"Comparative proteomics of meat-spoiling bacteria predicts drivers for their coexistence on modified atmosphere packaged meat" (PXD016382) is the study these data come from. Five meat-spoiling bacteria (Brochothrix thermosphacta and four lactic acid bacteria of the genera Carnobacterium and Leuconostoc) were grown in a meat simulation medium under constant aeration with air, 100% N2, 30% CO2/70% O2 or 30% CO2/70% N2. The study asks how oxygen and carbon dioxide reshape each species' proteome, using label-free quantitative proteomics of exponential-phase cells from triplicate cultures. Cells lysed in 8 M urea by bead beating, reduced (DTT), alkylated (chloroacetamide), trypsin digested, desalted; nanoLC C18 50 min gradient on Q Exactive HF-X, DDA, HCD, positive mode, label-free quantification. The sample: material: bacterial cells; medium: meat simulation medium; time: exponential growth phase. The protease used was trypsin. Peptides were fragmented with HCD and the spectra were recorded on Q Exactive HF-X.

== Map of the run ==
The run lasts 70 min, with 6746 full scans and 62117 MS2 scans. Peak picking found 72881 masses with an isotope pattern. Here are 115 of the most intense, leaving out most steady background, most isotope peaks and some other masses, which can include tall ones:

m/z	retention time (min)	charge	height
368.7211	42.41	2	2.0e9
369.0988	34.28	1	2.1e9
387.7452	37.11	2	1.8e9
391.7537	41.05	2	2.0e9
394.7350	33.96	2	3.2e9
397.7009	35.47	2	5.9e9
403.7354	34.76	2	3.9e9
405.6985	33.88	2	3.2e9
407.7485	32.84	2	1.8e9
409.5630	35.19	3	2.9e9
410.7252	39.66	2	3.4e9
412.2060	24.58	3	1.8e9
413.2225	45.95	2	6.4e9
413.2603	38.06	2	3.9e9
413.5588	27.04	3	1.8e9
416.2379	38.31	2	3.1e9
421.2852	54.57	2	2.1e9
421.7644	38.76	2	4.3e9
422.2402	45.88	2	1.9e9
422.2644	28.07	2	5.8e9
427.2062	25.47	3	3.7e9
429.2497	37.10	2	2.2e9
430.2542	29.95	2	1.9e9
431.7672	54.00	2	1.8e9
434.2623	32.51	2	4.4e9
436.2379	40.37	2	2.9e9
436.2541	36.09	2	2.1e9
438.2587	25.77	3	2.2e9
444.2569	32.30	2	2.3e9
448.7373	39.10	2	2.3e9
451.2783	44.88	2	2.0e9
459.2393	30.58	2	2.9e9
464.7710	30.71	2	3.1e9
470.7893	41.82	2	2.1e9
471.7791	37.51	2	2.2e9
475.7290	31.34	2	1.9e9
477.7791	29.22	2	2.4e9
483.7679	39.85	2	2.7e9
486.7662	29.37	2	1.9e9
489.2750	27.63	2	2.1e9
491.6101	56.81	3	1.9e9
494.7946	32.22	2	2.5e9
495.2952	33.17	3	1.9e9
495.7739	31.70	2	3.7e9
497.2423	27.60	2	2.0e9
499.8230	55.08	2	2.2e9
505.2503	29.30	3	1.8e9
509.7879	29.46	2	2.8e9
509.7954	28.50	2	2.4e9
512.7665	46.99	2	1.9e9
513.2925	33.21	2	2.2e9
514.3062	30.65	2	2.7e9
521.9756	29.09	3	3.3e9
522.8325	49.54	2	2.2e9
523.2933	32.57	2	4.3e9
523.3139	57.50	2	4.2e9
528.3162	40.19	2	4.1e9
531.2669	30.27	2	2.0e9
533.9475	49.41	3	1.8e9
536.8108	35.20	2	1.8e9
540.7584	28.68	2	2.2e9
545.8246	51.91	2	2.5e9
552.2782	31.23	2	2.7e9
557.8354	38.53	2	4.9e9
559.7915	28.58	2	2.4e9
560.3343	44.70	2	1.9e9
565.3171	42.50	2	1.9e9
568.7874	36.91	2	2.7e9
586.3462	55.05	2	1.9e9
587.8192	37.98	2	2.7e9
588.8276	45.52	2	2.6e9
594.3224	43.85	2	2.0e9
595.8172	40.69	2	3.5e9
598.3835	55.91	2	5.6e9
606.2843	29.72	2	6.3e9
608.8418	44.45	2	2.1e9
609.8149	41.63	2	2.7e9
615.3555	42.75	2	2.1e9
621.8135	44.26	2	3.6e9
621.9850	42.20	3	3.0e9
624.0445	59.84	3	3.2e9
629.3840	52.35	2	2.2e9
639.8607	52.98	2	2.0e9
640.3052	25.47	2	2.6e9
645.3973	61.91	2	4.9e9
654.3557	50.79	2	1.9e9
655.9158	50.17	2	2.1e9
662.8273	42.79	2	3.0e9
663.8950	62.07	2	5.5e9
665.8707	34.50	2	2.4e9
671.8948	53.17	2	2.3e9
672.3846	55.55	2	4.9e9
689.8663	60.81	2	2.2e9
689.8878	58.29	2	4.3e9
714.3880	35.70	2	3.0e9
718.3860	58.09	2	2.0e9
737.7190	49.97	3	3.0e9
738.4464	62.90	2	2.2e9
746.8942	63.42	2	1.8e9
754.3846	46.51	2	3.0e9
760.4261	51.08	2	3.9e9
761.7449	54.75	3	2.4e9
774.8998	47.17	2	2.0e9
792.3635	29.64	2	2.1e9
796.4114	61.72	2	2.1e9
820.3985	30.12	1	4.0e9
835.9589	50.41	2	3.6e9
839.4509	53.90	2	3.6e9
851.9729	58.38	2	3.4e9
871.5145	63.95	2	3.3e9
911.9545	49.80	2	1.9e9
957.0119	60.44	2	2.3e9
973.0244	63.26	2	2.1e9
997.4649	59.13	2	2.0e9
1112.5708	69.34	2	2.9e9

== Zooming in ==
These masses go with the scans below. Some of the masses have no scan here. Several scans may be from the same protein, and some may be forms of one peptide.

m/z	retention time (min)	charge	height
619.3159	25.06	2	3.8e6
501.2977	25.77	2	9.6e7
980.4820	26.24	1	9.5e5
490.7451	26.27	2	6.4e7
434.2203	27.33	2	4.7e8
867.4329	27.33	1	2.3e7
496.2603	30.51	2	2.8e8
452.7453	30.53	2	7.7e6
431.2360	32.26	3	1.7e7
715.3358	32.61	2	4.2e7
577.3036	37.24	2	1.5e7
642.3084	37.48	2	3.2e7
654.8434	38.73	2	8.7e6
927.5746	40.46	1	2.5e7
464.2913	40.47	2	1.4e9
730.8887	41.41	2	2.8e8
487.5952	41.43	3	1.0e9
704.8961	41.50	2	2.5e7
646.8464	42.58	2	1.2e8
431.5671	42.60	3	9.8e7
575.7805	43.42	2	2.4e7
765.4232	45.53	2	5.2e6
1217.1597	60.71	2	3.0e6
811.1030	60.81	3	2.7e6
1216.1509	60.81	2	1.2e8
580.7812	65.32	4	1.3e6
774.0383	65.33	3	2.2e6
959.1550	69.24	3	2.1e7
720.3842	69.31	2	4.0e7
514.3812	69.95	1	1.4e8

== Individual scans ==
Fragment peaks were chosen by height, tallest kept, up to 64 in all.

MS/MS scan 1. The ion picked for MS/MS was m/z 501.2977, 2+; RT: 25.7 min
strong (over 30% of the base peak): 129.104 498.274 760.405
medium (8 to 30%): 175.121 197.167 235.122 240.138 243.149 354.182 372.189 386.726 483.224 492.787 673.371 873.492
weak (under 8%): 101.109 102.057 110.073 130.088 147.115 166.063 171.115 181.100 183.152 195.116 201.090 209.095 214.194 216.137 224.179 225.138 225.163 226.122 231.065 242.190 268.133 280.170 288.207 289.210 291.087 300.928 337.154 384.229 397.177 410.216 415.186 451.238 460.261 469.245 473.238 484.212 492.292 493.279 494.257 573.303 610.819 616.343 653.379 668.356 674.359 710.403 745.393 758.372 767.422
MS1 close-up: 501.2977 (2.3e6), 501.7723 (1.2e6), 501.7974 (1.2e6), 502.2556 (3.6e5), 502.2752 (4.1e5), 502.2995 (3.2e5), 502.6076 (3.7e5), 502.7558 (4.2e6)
Fragment matches: 175.121 y1 +R | 460.261 y4 +GVE | 280.170 y5++ +V | 673.371 y7 +GG | 760.405 y8 +S | 873.492 y9 +I | 242.190 b2 +KI | 372.189 y8-NH3++ | 224.179 b2-H2O | 225.163 b2-NH3 | 101.109 a1 | 214.194 a2 | 492.292 prec-H2O++ | 492.787 prec-NH3++ | 102.057 Imm-E
Sequence: KISGGVGVER
Est. probability: 0.65
Other contenders: KLSGGVGVER (confidence 0.30)
Protein: Large ribosomal subunit protein bL19 (rplS, A0A2R8A0K7)

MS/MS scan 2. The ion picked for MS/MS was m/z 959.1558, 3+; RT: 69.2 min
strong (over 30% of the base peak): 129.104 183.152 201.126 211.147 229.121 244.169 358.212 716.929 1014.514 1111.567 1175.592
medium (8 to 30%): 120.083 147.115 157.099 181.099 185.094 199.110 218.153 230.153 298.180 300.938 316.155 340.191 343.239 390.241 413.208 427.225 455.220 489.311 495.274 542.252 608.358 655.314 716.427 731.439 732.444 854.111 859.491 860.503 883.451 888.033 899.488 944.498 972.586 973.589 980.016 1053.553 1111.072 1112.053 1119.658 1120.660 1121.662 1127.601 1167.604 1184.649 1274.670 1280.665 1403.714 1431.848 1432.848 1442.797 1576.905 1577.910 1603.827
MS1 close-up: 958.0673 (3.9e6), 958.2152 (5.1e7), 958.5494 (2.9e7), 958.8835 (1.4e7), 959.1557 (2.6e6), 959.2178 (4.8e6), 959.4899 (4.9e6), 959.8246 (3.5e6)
Fragment matches: 147.115 y1 +K | 244.169 y2 +P | 358.212 y3 +N | 495.274 y4 +H | 608.358 y5 +L | 899.488 y7 +YQ | 1014.514 y8 +D | 1127.601 y9 +I | 1274.670 y10 +F | 1403.714 y11 +E | 1603.827 y13 +SL | 944.498 y16++ +GNL | 980.016 y17++ +A | 1053.553 y18++ +F | 1111.072 y19++ +D | 1175.592 y20++ +E | 1280.665 y22++ +PI | 854.111 y22+++ | 229.121 b2 +DI | 316.155 b3 +S | 413.208 b4 +P | 129.104 y1-H2O | 201.126 a2 | 157.099 int(SP-CO) | 183.152 int(PI-CO) | 185.094 int(SP) | 211.147 int(PI) | 298.180 int(ISP) | 340.191 int(PIE) | 427.225 int(SPIE) | 455.220 int(PIED) | 120.083 Imm-F | 1111.567 y19++ M+1
Sequence: DISPIEDFAGNLSLEFIDYQLHNPK
Est. probability: 0.99
Other contenders: -
Protein: DNA-directed RNA polymerase subunit beta (rpoB, A0AAW8RC42)

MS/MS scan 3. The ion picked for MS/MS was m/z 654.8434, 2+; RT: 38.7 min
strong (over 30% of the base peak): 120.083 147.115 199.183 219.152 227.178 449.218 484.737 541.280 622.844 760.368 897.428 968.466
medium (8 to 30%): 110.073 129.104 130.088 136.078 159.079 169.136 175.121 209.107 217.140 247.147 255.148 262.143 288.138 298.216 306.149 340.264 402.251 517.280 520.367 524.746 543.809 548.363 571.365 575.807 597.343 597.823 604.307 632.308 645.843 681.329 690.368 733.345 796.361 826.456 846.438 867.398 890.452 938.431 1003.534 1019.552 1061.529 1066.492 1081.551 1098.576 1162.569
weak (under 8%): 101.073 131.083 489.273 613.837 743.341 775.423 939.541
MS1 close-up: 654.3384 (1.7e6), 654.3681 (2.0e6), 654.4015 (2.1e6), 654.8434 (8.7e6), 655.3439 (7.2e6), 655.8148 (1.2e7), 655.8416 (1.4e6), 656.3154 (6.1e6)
Fragment matches: 147.115 y1 +K | 262.143 y2 +D | 775.423 y6 | 890.452 y7 +D | 1003.534 y8 +L | 575.807 y9++ +F | 159.079 b2 +GT | 306.149 b3 +F | 690.368 b6 +LDR | 1162.569 b10 | 129.104 y1-H2O | 130.088 y1-NH3 | 826.456 y7-CH4SO | 939.541 y8-CH4SO | 543.809 y9-CH4SO++ | 288.138 b3-H2O | 1098.576 b10-CH4SO | 131.083 a2 | 622.844 prec-CH4SO++ | 645.843 prec-H2O++ | 120.083 Imm-F
Sequence: GTFLDRPM[Oxidation]IDK
Est. probability: 0.99
Other contenders: -
Protein: DNA-directed RNA polymerase subunit beta (rpoB, A0AAW8RC42)
Further peaks fit a co-eluting peptide: LMQAADYDVER (2+, m/z 655.81): 175.121 y1 | 681.329 y5 | 796.361 y6 | 867.398 y7 | 938.431 y8 | 1066.492 y9

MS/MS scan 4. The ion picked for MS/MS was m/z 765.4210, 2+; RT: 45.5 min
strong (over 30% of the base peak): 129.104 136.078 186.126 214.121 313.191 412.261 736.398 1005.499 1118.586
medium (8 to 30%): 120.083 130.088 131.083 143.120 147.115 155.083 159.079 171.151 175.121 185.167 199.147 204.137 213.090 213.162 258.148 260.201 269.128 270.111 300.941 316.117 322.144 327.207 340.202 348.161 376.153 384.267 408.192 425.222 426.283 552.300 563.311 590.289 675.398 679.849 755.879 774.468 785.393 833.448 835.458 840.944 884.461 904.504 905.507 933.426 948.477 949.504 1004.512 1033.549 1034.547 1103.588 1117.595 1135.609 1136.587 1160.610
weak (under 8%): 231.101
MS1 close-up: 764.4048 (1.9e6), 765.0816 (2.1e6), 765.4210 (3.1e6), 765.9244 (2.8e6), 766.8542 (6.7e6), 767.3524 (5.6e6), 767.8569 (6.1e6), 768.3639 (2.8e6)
Fragment matches: 147.115 y1 +K | 260.201 y2 +I | 563.311 y5 +STD | 833.448 y8 +GNV | 948.477 y9 +N[Deamidated] | 1005.499 y10 +G | 1118.586 y11 +I | 199.147 b2 +VV | 313.191 b3 +N | 412.261 b4 +V | 129.104 y1-H2O | 130.088 y1-NH3 | 171.151 a2 | 384.267 a4 | 327.207 int(NVI)
Sequence: VVNVIGN[Deamidated]GNVSTDIK
Est. probability: 0.99
Other contenders: -
Protein: DNA-directed RNA polymerase subunit beta (rpoB, A0AAW8RC42)

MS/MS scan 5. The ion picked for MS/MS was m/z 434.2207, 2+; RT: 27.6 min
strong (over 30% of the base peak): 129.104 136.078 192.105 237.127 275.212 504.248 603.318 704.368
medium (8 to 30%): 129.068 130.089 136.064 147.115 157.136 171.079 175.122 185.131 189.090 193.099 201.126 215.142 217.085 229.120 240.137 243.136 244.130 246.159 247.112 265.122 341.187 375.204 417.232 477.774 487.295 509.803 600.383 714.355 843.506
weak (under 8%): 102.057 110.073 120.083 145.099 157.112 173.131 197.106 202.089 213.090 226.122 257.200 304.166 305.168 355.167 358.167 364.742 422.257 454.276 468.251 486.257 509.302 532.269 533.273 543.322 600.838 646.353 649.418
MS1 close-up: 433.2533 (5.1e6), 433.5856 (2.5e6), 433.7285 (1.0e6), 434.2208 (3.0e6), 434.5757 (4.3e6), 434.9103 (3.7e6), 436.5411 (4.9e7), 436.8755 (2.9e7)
Fragment matches: 175.122 y1 +R | 246.159 y2 +A | 375.204 y3 +E | 504.248 y4 +E | 603.318 y5 +V | 704.368 y6 +T | 265.122 b2 +YT | 157.112 y1-H2O | 247.112 b2-H2O | 237.127 a2 | 358.167 int(VEE) | 102.057 Imm-E | 136.078 Imm-Y
Sequence: YTVEEAR
Est. probability: 0.99
Other contenders: -
Protein: DNA-directed RNA polymerase subunit beta (rpoB, A0AAW8RC42)

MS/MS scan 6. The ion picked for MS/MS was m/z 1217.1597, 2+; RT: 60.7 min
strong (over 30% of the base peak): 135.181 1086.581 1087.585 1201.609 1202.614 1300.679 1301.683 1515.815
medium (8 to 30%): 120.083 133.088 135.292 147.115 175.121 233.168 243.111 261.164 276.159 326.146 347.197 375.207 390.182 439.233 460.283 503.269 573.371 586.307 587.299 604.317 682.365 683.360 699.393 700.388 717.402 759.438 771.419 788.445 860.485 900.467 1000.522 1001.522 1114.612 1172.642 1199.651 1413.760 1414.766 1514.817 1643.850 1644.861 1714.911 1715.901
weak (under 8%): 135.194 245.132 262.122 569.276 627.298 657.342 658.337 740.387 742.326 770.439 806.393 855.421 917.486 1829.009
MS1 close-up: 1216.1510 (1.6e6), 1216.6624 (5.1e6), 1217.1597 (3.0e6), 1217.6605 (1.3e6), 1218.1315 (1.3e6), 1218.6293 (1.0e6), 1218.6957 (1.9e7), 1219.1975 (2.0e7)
Fragment matches: 147.115 y1 +K | 276.159 y2 +E | 347.197 y3 +A | 460.283 y4 +L | 573.371 y5 +I | 759.438 y7 +GE | 860.485 y8 +T | 1086.581 y10 +PE | 1201.609 y11 +D | 1300.679 y12 +V | 1413.760 y13 +L | 1514.817 y14 +T | 1643.850 y15 +E | 1714.911 y16 +A | 261.164 b2 +LF | 375.207 b3 +N | 503.269 b4 +Q | 604.317 b5 +T | 717.402 b6 +L | 788.445 b7 +A | 917.486 b8 +E | 586.307 b5-H2O | 699.393 b6-H2O | 771.419 b7-NH3 | 900.467 b8-NH3 | 1000.522 b9-H2O | 233.168 a2 | 243.111 int(NQ) | 262.122 int(FN) | 390.182 int(FNQ) | 120.083 Imm-F | 1001.522 b9-H2O M+1 | 1087.585 y10 M+1 | 1202.614 y11 M+1 | 1301.683 y12 M+1 | 1414.766 y13 M+1 | 1515.815 y14 M+1 | 1644.861 y15 M+1 | 1715.901 y16 M+1
Sequence: LFNQTLAETLVDPETGEILAEK selected as M+2
Est. probability: 0.99
Other contenders: -
Protein: DNA-directed RNA polymerase subunit beta (rpoB, A0AAW8RC42)

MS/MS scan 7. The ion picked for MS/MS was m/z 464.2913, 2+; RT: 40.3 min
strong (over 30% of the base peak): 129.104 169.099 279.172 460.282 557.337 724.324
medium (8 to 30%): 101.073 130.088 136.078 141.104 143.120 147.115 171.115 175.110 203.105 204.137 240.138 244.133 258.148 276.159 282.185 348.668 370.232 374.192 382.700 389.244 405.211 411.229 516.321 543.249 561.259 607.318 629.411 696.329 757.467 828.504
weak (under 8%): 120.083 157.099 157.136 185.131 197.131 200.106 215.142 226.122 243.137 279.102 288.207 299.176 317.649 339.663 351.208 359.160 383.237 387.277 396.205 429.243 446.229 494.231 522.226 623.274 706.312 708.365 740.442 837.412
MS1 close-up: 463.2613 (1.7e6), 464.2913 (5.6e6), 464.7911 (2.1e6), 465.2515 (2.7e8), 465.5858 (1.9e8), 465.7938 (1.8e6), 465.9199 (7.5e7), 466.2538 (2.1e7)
Fragment matches: 288.207 y2 +IR | 387.277 y3 +V | 516.321 y4 +E | 629.411 y5 +I | 757.467 y6 +Q | 828.504 y7 +A | 171.115 b2 +VA | 299.176 b3 +Q | 740.442 y6-NH3 | 370.232 y6-H2O++ | 143.120 a2 | 101.073 Imm-Q
Sequence: VAQIEVIR
Est. probability: 0.90
Other contenders: -
Protein: Large ribosomal subunit protein bL19 (rplS, A0A2R8A0K7)
Further peaks fit a co-eluting peptide: TTDKDYLPAIEK (3+, m/z 465.25): 147.115 y1 | 203.105 b2 | 276.159 y2 | 389.244 y3 | 446.229 b4 | 460.282 y4 | 557.337 y5 | 561.259 b5 | 724.324 b6 | 837.412 b7

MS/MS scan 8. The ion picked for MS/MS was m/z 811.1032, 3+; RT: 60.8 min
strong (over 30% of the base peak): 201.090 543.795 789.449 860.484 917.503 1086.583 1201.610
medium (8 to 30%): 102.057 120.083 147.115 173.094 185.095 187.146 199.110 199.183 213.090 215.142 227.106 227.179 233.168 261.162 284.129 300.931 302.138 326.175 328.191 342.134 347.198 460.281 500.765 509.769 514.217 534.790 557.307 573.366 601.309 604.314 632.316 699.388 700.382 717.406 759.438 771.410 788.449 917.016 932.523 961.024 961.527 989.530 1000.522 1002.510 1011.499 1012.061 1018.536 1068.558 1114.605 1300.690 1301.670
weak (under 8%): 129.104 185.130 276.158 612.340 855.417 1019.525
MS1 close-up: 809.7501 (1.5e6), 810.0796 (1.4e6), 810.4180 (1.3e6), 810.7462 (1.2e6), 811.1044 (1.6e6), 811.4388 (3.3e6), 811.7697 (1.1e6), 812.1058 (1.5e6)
Fragment matches: 147.115 y1 +K | 276.158 y2 +E | 347.198 y3 +A | 460.281 y4 +L | 573.366 y5 +I | 759.438 y7 +GE | 860.484 y8 +T | 989.530 y9 +E | 1086.583 y10 +P | 543.795 y10++ | 1201.610 y11 +D | 601.309 y11++ | 1300.690 y12 +V | 261.162 b2 +LF | 604.314 b5 +NQT | 717.406 b6 +L | 788.449 b7 +A | 1018.536 b9 +ET | 129.104 y1-H2O | 534.790 y10-H2O++ | 699.388 b6-H2O | 700.382 b6-NH3 | 771.410 b7-NH3 | 1000.522 b9-H2O | 1114.605 b10-NH3 | 233.168 a2 | 173.094 int(AE-CO) | 185.095 int(DP-CO) | 185.130 int(LA) | 187.146 int(TL-CO) | 199.110 int(PE-CO) | 199.183 int(IL-CO) | 201.090 int(AE) | 213.090 int(DP) | 215.142 int(TL) | 227.106 int(PE) | 227.179 int(IL) | 284.129 int(AET-H2O) | 302.138 int(AET) | 328.191 int(LVD) | 342.134 int(DPE) | 102.057 Imm-E | 120.083 Imm-F
Sequence: LFNQTLAETLVDPETGEILAEK
Est. probability: 0.99
Other contenders: -
Protein: DNA-directed RNA polymerase subunit beta (rpoB, A0AAW8RC42)

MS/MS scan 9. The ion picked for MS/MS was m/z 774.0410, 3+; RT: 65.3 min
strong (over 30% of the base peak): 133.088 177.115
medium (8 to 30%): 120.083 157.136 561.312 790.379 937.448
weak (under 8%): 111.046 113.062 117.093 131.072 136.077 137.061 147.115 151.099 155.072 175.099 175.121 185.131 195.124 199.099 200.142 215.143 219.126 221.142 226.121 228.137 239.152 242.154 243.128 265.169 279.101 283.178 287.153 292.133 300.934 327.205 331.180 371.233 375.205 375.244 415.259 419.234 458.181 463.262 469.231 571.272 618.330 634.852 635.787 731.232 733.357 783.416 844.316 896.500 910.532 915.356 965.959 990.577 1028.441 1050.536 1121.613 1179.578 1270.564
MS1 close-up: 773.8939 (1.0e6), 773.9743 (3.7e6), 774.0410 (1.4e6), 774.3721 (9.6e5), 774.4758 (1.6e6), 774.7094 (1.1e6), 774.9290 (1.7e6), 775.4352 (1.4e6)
Fragment matches: 175.121 y1 +R | 375.244 y3 +SL | 618.330 y5 +NE | 733.357 y6 +D | 790.379 y7 +G | 937.448 y8 +F | 469.231 y8++ | 1050.536 y9 +I | 1179.578 y10 +E | 185.131 b2 +AL | 242.154 b3 +G | 915.356 b9 | 1028.441 b10 +I | 1270.564 b12 +LE | 157.136 a2 | 292.133 int(FGS) | 375.205 int(LGFG) | 120.083 Imm-F
Sequence: ALGFGSDDQILEIFGDNESLR with an aluminium ion in place of three protons (+23.958 Da) (unlocalised)
Est. probability: 0.90
Other contenders: -
Protein: DNA-directed RNA polymerase subunit beta (rpoB, A0AAW8RC42)

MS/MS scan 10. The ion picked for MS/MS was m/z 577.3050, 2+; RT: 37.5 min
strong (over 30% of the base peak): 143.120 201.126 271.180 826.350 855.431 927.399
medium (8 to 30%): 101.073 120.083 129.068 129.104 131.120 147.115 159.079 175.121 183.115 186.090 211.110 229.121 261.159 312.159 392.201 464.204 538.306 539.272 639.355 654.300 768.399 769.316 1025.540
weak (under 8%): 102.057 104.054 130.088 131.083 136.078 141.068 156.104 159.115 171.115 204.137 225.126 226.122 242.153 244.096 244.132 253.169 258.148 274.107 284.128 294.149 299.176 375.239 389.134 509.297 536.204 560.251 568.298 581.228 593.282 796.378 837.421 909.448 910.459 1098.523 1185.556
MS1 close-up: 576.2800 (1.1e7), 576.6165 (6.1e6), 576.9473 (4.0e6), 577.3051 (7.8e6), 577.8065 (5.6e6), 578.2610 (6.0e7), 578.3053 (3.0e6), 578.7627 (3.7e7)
Fragment matches: 175.121 y1 +R | 375.239 y3 +TV | 538.306 y4 +Y | 639.355 y5 +T | 768.399 y6 +E | 855.431 y7 +S | 1025.540 y9 +GI | 129.068 b2 +GA | 186.090 b3 +G | 299.176 b4 +I | 837.421 y7-H2O | 101.073 a2 | 271.180 a4 | 568.298 prec-H2O++ | 242.153 int(AGI) | 258.148 int(GIS) | 102.057 Imm-E | 136.078 Imm-Y
Sequence: GAGISETYTVR
Est. probability: 0.99
Other contenders: -
Protein: Large ribosomal subunit protein bL19 (rplS, A0A2R8A0K7)

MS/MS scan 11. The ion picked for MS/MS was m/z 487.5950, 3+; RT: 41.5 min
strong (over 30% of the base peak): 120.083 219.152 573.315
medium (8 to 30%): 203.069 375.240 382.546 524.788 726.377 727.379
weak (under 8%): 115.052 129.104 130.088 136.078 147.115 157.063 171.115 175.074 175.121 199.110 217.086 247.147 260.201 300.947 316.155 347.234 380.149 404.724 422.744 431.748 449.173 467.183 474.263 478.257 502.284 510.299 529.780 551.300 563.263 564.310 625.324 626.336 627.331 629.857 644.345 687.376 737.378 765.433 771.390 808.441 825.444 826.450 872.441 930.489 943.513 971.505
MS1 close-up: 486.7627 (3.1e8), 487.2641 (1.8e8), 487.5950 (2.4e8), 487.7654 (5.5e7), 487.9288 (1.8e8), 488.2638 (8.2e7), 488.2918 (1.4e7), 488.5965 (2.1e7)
Fragment matches: 175.121 y1 +R | 375.240 y3 +TV | 644.345 y6 +PGD | 474.263 y8++ +FR | 524.788 y9++ +T | 573.315 y10++ +P | 382.546 y10+++ | 629.857 y11++ +I | 687.376 y12++ +D | 203.069 b2 +SD | 316.155 b3 +I | 971.505 b9 | 626.336 y6-H2O | 930.489 y8-NH3 | 564.310 y10-H2O++ | 175.074 a2 | 943.513 a9 | 171.115 int(PT-CO) | 199.110 int(PT) | 217.086 int(DT) | 502.284 int(PTFR) | 120.083 Imm-F
Sequence: SDIPTFRPGDTVR
Est. probability: 0.99
Other contenders: -
Protein: Large ribosomal subunit protein bL19 (rplS, A0A2R8A0K7)

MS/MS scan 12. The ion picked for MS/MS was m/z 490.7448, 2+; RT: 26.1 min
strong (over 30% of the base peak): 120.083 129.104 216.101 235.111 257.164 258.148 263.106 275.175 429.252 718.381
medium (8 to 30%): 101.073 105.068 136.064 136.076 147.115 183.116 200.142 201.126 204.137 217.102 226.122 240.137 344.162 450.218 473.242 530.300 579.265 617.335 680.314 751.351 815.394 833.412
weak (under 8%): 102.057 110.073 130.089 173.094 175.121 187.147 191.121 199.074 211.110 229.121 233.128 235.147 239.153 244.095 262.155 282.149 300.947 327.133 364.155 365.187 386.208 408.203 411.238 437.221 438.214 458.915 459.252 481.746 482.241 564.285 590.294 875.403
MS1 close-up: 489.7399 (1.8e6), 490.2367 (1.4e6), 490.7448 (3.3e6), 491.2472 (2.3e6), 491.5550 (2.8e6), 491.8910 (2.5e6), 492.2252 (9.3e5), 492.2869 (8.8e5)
Fragment matches: 147.115 y1 +K | 204.137 y2 +G | 429.252 y4 +PQ | 530.300 y5 +T | 617.335 y6 +S | 718.381 y7 +T | 833.412 y8 +D | 263.106 b2 +FD | 364.155 b3 +T | 129.104 y1-H2O | 130.089 y1-NH3 | 411.238 y4-H2O | 815.394 y8-H2O | 408.203 y8-H2O++ | 235.111 a2 | 101.073 Imm-Q | 120.083 Imm-F
Sequence: FDTSTPQGK
Est. probability: 0.99
Other contenders: -
Protein: Resolvase (CKN69_13180, A0A2R8A2P8)

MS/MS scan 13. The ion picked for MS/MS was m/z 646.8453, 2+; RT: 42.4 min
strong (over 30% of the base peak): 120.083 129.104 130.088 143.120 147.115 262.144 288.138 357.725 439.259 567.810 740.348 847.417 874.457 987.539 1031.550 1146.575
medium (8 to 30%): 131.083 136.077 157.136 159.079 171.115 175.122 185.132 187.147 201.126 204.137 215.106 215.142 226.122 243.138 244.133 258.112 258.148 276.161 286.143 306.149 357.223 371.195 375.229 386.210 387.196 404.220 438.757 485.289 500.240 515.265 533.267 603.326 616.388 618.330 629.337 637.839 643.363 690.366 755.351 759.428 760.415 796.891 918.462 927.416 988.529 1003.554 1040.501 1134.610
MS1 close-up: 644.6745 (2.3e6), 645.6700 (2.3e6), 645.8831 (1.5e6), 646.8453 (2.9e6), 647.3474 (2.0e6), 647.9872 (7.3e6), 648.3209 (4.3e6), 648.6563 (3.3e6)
Compared with scan 3, this peptide measures about 16.00 Da lighter. Recurring here: that scan's b2, b3, b6, y1 and y2. Shifted by that mass, divided by the ion's charge: that scan's b10 to 1146.575, y6 to 759.428, y7 to 874.457, y8 to 987.539, y9++ to 567.810.
Fragment matches: 147.115 y1 +K | 262.144 y2 +D | 375.229 y3 +I | 603.326 y5 +PM | 759.428 y6 +R | 874.457 y7 +D | 987.539 y8 +L | 1134.610 y9 +F | 567.810 y9++ | 618.330 y10++ +T | 159.079 b2 +GT | 306.149 b3 +F | 690.366 b6 +LDR | 918.462 b8 +PM | 1031.550 b9 +I | 1146.575 b10 +D | 129.104 y1-H2O | 130.088 y1-NH3 | 244.133 y2-H2O | 288.138 b3-H2O | 131.083 a2 | 1003.554 a9 | 637.839 prec-H2O++ | 120.083 Imm-F
Sequence: GTFLDRPMIDK
Est. probability: 0.99
Other contenders: -
Protein: DNA-directed RNA polymerase subunit beta (rpoB, A0AAW8RC42)

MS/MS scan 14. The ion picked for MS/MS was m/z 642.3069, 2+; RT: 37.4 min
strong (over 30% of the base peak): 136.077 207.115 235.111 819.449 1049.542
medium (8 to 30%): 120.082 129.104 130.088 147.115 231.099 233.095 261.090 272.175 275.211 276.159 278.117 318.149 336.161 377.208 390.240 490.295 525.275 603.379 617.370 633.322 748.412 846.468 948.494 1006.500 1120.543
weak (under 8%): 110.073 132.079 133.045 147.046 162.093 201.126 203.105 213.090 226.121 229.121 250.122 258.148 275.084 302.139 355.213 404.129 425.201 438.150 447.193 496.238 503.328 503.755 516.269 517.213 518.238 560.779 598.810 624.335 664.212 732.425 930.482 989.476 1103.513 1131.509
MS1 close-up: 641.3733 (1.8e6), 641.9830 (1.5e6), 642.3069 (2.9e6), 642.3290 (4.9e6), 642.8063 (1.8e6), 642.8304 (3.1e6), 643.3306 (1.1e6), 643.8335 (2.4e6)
Fragment matches: 147.115 y1 +K | 276.159 y2 +E | 377.208 y3 +T | 490.295 y4 +L | 603.379 y5 +I | 732.425 y6 +E | 846.468 y7 +N | 1006.500 y8 +C[Carbamidomethyl] | 503.755 y8++ | 1120.543 y9 +N | 560.779 y9++ | 278.117 b2 +YN | 438.150 b3 +C[Carbamidomethyl] | 129.104 y1-H2O | 130.088 y1-NH3 | 258.148 y2-H2O | 989.476 y8-NH3 | 1103.513 y9-NH3 | 261.090 b2-NH3 | 664.212 b5-NH3 | 250.122 a2 | 404.129 int(C[Carbamidomethyl]NE) | 517.213 int(C[Carbamidomethyl]NEI) | 133.045 Imm-C(cam) | 136.077 Imm-Y
Sequence: YNC[Carbamidomethyl]NEILTEK
Est. probability: 0.99
Other contenders: -
Protein: Resolvase (CKN69_13180, A0A2R8A2P8)

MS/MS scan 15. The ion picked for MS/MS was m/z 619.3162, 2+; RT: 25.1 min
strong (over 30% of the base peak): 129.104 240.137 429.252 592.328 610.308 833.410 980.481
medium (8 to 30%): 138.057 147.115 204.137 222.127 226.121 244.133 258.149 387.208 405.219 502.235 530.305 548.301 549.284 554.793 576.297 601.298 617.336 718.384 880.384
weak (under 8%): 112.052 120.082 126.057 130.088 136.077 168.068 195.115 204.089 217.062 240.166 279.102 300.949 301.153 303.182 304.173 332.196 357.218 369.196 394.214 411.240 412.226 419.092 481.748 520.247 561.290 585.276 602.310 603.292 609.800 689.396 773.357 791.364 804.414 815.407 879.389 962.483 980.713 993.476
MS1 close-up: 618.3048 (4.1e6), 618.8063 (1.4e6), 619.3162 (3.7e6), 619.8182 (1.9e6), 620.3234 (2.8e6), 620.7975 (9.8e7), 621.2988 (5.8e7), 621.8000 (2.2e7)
Compared with scan 12, this peptide measures about 257.14 Da heavier. The peaks in common include that scan's y1, y2, y4, y5, y6, y7 and y8. Moved by the same mass: scan 12's b2 to 520.247 (b4 here).
Fragment matches: 147.115 y1 +K | 204.137 y2 +G | 332.196 y3 +Q | 429.252 y4 +P | 530.305 y5 +T | 617.336 y6 +S | 718.384 y7 +T | 833.410 y8 +D | 980.481 y9 +F | 554.793 y10++ +K | 258.149 b2 +EK | 405.219 b3 +F | 520.247 b4 +D | 129.104 y1-H2O | 130.088 y1-NH3 | 411.240 y4-H2O | 412.226 y4-NH3 | 815.407 y8-H2O | 240.137 b2-H2O | 387.208 b3-H2O | 502.235 b4-H2O | 791.364 b7-H2O | 610.308 prec-H2O++ | 226.121 int(PQ) | 120.082 Imm-F
Sequence: EKFDTSTPQGK
Est. probability: 0.99
Other contenders: -
Protein: Resolvase (CKN69_13180, A0A2R8A2P8)

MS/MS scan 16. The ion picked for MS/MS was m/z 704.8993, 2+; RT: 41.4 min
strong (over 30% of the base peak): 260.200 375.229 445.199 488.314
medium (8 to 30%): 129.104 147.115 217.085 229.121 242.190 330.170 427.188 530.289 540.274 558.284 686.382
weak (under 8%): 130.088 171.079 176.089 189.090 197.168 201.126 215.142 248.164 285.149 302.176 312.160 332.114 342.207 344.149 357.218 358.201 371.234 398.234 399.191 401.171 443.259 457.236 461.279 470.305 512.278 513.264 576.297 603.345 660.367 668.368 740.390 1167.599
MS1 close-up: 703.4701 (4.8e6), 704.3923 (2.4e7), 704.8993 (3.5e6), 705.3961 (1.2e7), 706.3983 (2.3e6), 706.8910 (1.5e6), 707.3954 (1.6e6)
Fragment matches: 147.115 y1 +K | 248.164 y2 +T | 540.274 y4 +YE | 740.390 y6 +SL | 1167.599 y10 | 242.190 b2 +KL | 357.218 b3 +D | 129.104 y1-H2O | 130.088 y1-NH3
Sequence: KLDQAISLYETK
Est. probability: 0.90
Other contenders: -
Protein: Resolvase (CKN69_13180, A0A2R8A2P8)

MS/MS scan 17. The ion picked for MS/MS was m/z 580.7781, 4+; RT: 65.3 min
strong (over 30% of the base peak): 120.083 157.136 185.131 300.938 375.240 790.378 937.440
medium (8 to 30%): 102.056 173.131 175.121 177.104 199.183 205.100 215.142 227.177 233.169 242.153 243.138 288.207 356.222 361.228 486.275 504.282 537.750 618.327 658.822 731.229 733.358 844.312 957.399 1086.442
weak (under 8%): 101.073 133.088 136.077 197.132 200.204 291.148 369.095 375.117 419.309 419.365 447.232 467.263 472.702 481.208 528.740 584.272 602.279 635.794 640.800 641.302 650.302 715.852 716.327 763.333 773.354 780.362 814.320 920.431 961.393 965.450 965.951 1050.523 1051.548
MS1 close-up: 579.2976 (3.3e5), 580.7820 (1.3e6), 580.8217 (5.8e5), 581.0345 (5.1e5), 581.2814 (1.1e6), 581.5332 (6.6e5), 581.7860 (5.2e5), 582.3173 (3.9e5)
Fragment matches: no assignments
Sequence: not identified

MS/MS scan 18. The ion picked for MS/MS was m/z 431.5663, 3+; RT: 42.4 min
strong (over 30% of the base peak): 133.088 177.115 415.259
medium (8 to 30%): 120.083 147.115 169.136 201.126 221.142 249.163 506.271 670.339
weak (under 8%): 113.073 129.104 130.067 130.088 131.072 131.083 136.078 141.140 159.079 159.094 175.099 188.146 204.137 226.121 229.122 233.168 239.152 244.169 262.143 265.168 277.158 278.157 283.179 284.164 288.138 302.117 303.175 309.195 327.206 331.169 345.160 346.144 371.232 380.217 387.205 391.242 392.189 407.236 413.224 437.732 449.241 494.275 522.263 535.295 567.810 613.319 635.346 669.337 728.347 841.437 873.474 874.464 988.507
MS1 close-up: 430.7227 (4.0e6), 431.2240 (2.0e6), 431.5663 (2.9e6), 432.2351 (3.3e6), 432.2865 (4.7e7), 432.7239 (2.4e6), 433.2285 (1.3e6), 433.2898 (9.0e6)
The same neutral mass as scan 13, at another charge and at about the same time. The peaks in common include that scan's b2, y1, y2, y7 and y9++.
Fragment matches: 147.115 y1 +K | 262.143 y2 +D | 506.271 y4 +MI | 380.217 y6++ +RP | 874.464 y7 +D | 437.732 y7++ | 494.275 y8++ +L | 567.810 y9++ +F | 159.079 b2 +GT | 129.104 y1-H2O | 130.088 y1-NH3 | 288.138 b3-H2O | 131.083 a2 | 278.157 a3 | 120.083 Imm-F
Sequence: GTFLDRPMIDK
Est. probability: 0.99
Other contenders: -
Protein: DNA-directed RNA polymerase subunit beta (rpoB, A0AAW8RC42)

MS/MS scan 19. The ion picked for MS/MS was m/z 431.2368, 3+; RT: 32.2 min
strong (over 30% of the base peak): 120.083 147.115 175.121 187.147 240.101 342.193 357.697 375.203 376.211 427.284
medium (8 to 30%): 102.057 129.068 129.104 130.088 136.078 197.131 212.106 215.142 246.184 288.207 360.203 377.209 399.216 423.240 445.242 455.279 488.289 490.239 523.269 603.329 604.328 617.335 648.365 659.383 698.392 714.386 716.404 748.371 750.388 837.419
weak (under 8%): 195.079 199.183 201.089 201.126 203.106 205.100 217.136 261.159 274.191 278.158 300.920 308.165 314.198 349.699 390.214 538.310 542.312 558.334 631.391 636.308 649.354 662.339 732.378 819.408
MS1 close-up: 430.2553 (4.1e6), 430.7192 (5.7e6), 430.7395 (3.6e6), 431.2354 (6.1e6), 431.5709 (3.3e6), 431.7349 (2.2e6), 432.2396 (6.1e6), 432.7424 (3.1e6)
Fragment matches: 175.121 y1 +R | 274.191 y2 +V | 538.310 y4 +YT | 750.388 y6 +ET[Dehydrated] | 837.419 y7 +S | 342.193 b4 | 455.279 b5 +I | 542.312 b6 +S | 603.329 y5-H2O | 732.378 y6-H2O | 819.408 y7-H2O | 314.198 a4 | 427.284 a5 | 102.057 Imm-E | 136.078 Imm-Y
Sequence: RGAGISET[Dehydrated]YTVR
Est. probability: 0.30
Other contenders: RGAGISE[Dehydrated]TYTVR (confidence 0.05); anything else (confidence 0.65)
Protein: Large ribosomal subunit protein bL19 (rplS, A0A2R8A0K7), if the peptide is right

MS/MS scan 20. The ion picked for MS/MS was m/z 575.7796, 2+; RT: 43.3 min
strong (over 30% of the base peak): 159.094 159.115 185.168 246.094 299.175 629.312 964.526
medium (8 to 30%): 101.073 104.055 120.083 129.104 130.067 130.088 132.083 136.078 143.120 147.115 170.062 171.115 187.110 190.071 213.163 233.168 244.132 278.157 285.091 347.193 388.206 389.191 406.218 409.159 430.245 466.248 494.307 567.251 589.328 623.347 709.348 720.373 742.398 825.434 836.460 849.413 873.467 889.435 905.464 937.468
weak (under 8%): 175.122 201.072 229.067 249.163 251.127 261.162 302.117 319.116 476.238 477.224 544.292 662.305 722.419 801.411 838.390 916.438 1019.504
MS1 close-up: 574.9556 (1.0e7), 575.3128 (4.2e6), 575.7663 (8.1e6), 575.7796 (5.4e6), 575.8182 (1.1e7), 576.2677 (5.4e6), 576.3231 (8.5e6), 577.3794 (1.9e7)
Fragment matches: 175.122 y1 +R | 466.248 y4 +GYA | 629.312 y5 +Y | 742.398 y6 +I | 905.464 y7 +Y | 1019.504 y8 +N | 246.094 b2 +MN | 409.159 b3 +Y | 229.067 b2-NH3 | 104.055 Imm-M | 136.078 Imm-Y
Sequence: MNYIYGYAR
Est. probability: 0.99
Other contenders: -
Protein: Resolvase (CKN69_13180, A0A2R8A2P8)

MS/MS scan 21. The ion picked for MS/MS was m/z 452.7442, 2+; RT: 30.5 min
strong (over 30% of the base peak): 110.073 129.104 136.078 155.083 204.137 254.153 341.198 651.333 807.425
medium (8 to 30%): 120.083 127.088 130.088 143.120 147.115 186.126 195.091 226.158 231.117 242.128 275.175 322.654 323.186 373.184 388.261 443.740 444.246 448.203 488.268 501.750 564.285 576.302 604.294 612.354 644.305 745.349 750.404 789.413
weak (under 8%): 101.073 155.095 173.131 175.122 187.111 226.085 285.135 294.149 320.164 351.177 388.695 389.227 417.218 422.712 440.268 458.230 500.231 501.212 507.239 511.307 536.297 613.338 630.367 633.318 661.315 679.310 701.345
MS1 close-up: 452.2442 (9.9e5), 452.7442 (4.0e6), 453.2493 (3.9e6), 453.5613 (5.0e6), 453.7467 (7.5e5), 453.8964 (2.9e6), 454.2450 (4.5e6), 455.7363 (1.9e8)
Fragment matches: 147.115 y1 +K | 204.137 y2 +G | 341.198 y3 +H | 488.268 y4 +F | 651.333 y5 +Y | 750.404 y6 +V | 807.425 y7 +G | 155.083 b2 +PG | 254.153 b3 +V | 417.218 b4 +Y | 564.285 b5 +F | 701.345 b6 +H | 351.177 b6++ | 129.104 y1-H2O | 130.088 y1-NH3 | 186.126 y2-H2O | 187.111 y2-NH3 | 323.186 y3-H2O | 127.088 a2 | 226.158 a3 | 536.297 a5 | 443.740 prec-H2O++ | 195.091 int(HG) | 320.164 int(GVY) | 448.203 int(YFH) | 110.073 Imm-H | 120.083 Imm-F | 136.078 Imm-Y
Sequence: PGVYFHGK
Est. probability: 0.99
Other contenders: -
Protein: DNA-directed RNA polymerase subunit beta (rpoB, A0AAW8RC42)

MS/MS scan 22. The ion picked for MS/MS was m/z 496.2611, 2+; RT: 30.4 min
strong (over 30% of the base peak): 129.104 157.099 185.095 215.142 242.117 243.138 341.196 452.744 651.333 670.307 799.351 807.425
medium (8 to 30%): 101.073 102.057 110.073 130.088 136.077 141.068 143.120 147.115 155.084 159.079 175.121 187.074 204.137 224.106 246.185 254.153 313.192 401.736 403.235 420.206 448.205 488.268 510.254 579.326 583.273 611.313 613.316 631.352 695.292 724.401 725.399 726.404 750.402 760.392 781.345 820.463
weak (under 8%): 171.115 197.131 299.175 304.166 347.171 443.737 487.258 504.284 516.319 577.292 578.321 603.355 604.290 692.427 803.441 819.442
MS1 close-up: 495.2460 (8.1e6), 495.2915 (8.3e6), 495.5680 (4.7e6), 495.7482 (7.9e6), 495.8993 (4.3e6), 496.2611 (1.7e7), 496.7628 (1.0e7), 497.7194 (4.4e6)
Compared with scan 21, this peptide measures about 87.03 Da heavier. The two peak together, so the shorter may have broken off the longer in the ion source. Recurring here: that scan's y1, y2, y3, y4, y5, y6 and y7. Shifted by that mass: that scan's b2 to 242.117 (b3 here).
Fragment matches: 147.115 y1 +K | 204.137 y2 +G | 341.196 y3 +H | 488.268 y4 +F | 651.333 y5 +Y | 750.402 y6 +V | 807.425 y7 +G | 452.744 y8++ +P | 185.095 b2 +SP | 242.117 b3 +G | 129.104 y1-H2O | 130.088 y1-NH3 | 224.106 b3-H2O | 157.099 a2 | 487.258 prec-H2O++ | 155.084 int(PG) | 254.153 int(PGV) | 448.205 int(YFH) | 110.073 Imm-H | 136.077 Imm-Y
Sequence: SPGVYFHGK
Est. probability: 0.99
Other contenders: -
Protein: DNA-directed RNA polymerase subunit beta (rpoB, A0AAW8RC42)
Further peaks fit a co-eluting peptide: ETEDIVER (2+, m/z 495.75): 175.121 y1 | 304.166 y2 | 403.235 y3 | 516.319 y4 | 631.352 y5 | 760.392 y6

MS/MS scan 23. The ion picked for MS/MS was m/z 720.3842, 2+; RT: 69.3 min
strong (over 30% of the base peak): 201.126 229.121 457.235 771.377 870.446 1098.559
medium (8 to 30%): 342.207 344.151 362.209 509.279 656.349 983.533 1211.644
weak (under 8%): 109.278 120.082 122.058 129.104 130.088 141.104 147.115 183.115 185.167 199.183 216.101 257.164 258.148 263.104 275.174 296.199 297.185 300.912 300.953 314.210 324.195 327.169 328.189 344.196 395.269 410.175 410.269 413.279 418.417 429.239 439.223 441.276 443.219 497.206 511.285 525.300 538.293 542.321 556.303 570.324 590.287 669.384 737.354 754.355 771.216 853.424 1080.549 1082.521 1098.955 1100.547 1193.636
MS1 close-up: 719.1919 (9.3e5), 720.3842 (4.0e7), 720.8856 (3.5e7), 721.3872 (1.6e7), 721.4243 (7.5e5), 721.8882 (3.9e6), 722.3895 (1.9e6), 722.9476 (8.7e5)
Fragment matches: 147.115 y1 +K | 275.174 y2 +Q | 362.209 y3 +S | 509.279 y4 +F | 656.349 y5 +F | 771.377 y6 +D | 870.446 y7 +V | 983.533 y8 +L | 1098.559 y9 +D | 1211.644 y10 +I | 229.121 b2 +DL | 342.207 b3 +I | 457.235 b4 +D | 570.324 b5 +L | 669.384 b6 +V | 129.104 y1-H2O | 130.088 y1-NH3 | 257.164 y2-H2O | 258.148 y2-NH3 | 344.196 y3-H2O | 754.355 y6-NH3 | 853.424 y7-NH3 | 1080.549 y9-H2O | 1193.636 y10-H2O | 324.195 b3-H2O | 439.223 b4-H2O | 201.126 a2 | 314.210 a3 | 429.239 a4 | 542.321 a5 | 216.101 int(SQ) | 263.104 int(DF) | 328.189 int(DLV) | 410.175 int(DFF) | 441.276 int(IDLV) | 443.219 int(DLVD) | 497.206 int(DFFS) | 120.082 Imm-F
Sequence: DLIDLVDFFSQK
Est. probability: 0.99
Other contenders: -
Protein: Resolvase (CKN69_13180, A0A2R8A2P8)

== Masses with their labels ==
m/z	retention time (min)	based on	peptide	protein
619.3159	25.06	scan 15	EKFDTSTPQGK	Resolvase (A0A2R8A2P8)
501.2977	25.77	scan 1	KISGGVGVER (I or L uncertain)	rplS
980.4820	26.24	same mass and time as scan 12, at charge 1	FDTSTPQGK	Resolvase (A0A2R8A2P8)
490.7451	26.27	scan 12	FDTSTPQGK	Resolvase (A0A2R8A2P8)
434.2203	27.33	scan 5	YTVEEAR	rpoB
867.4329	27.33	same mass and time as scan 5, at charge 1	YTVEEAR	rpoB
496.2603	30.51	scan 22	SPGVYFHGK	rpoB
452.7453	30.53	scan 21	PGVYFHGK	rpoB
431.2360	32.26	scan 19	RGAGISET[Dehydrated]YTVR (only a guess)	rplS, if the peptide is right
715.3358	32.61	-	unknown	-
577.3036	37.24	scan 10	GAGISETYTVR	rplS
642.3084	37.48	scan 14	YNC[Carbamidomethyl]NEILTEK	Resolvase (A0A2R8A2P8)
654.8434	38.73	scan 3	GTFLDRPM[Oxidation]IDK	rpoB
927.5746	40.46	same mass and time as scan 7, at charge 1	VAQIEVIR	rplS
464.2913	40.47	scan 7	VAQIEVIR	rplS
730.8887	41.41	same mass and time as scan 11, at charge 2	SDIPTFRPGDTVR	rplS
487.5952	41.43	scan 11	SDIPTFRPGDTVR	rplS
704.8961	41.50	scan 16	KLDQAISLYETK	Resolvase (A0A2R8A2P8)
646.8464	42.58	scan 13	GTFLDRPMIDK	rpoB
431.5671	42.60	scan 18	GTFLDRPMIDK	rpoB
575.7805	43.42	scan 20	MNYIYGYAR	Resolvase (A0A2R8A2P8)
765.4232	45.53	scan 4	VVNVIGN[Deamidated]GNVSTDIK	rpoB
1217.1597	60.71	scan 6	LFNQTLAETLVDPETGEILAEK selected as M+2	rpoB
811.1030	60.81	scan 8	LFNQTLAETLVDPETGEILAEK	rpoB
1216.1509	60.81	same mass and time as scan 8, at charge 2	LFNQTLAETLVDPETGEILAEK	rpoB
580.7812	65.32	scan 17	unknown	-
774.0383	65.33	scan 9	ALGFGSDDQILEIFGDNESLR plus an aluminium ion in place of three protons (+23.958 Da), site not determined	rpoB
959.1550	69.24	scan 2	DISPIEDFAGNLSLEFIDYQLHNPK	rpoB
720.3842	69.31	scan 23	DLIDLVDFFSQK	Resolvase (A0A2R8A2P8)
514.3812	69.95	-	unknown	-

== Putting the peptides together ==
- Scans 1, 7, 10 and 11: 4 peptides of Large ribosomal subunit protein bL19 (rplS, A0A2R8A0K7). These scans cover residues 15-27, 52-72 and 81-88 of its 115 residues. Scan 19 may belong here too.
- Scans 2, 3, 4, 5, 6, 8, 9, 13, 18, 21 and 22: 8 peptides of DNA-directed RNA polymerase subunit beta (rpoB, A0AAW8RC42). These scans cover residues 54-85, 144-152, 201-221, 293-325 and 367-381 of its 1194 residues.
- Scans 12, 14, 15, 16, 20 and 23: 6 peptides of Resolvase (CKN69_13180, A0A2R8A2P8). These scans cover residues 1-9, 27-36, 74-85, 94-104 and 148-159 of its 187 residues.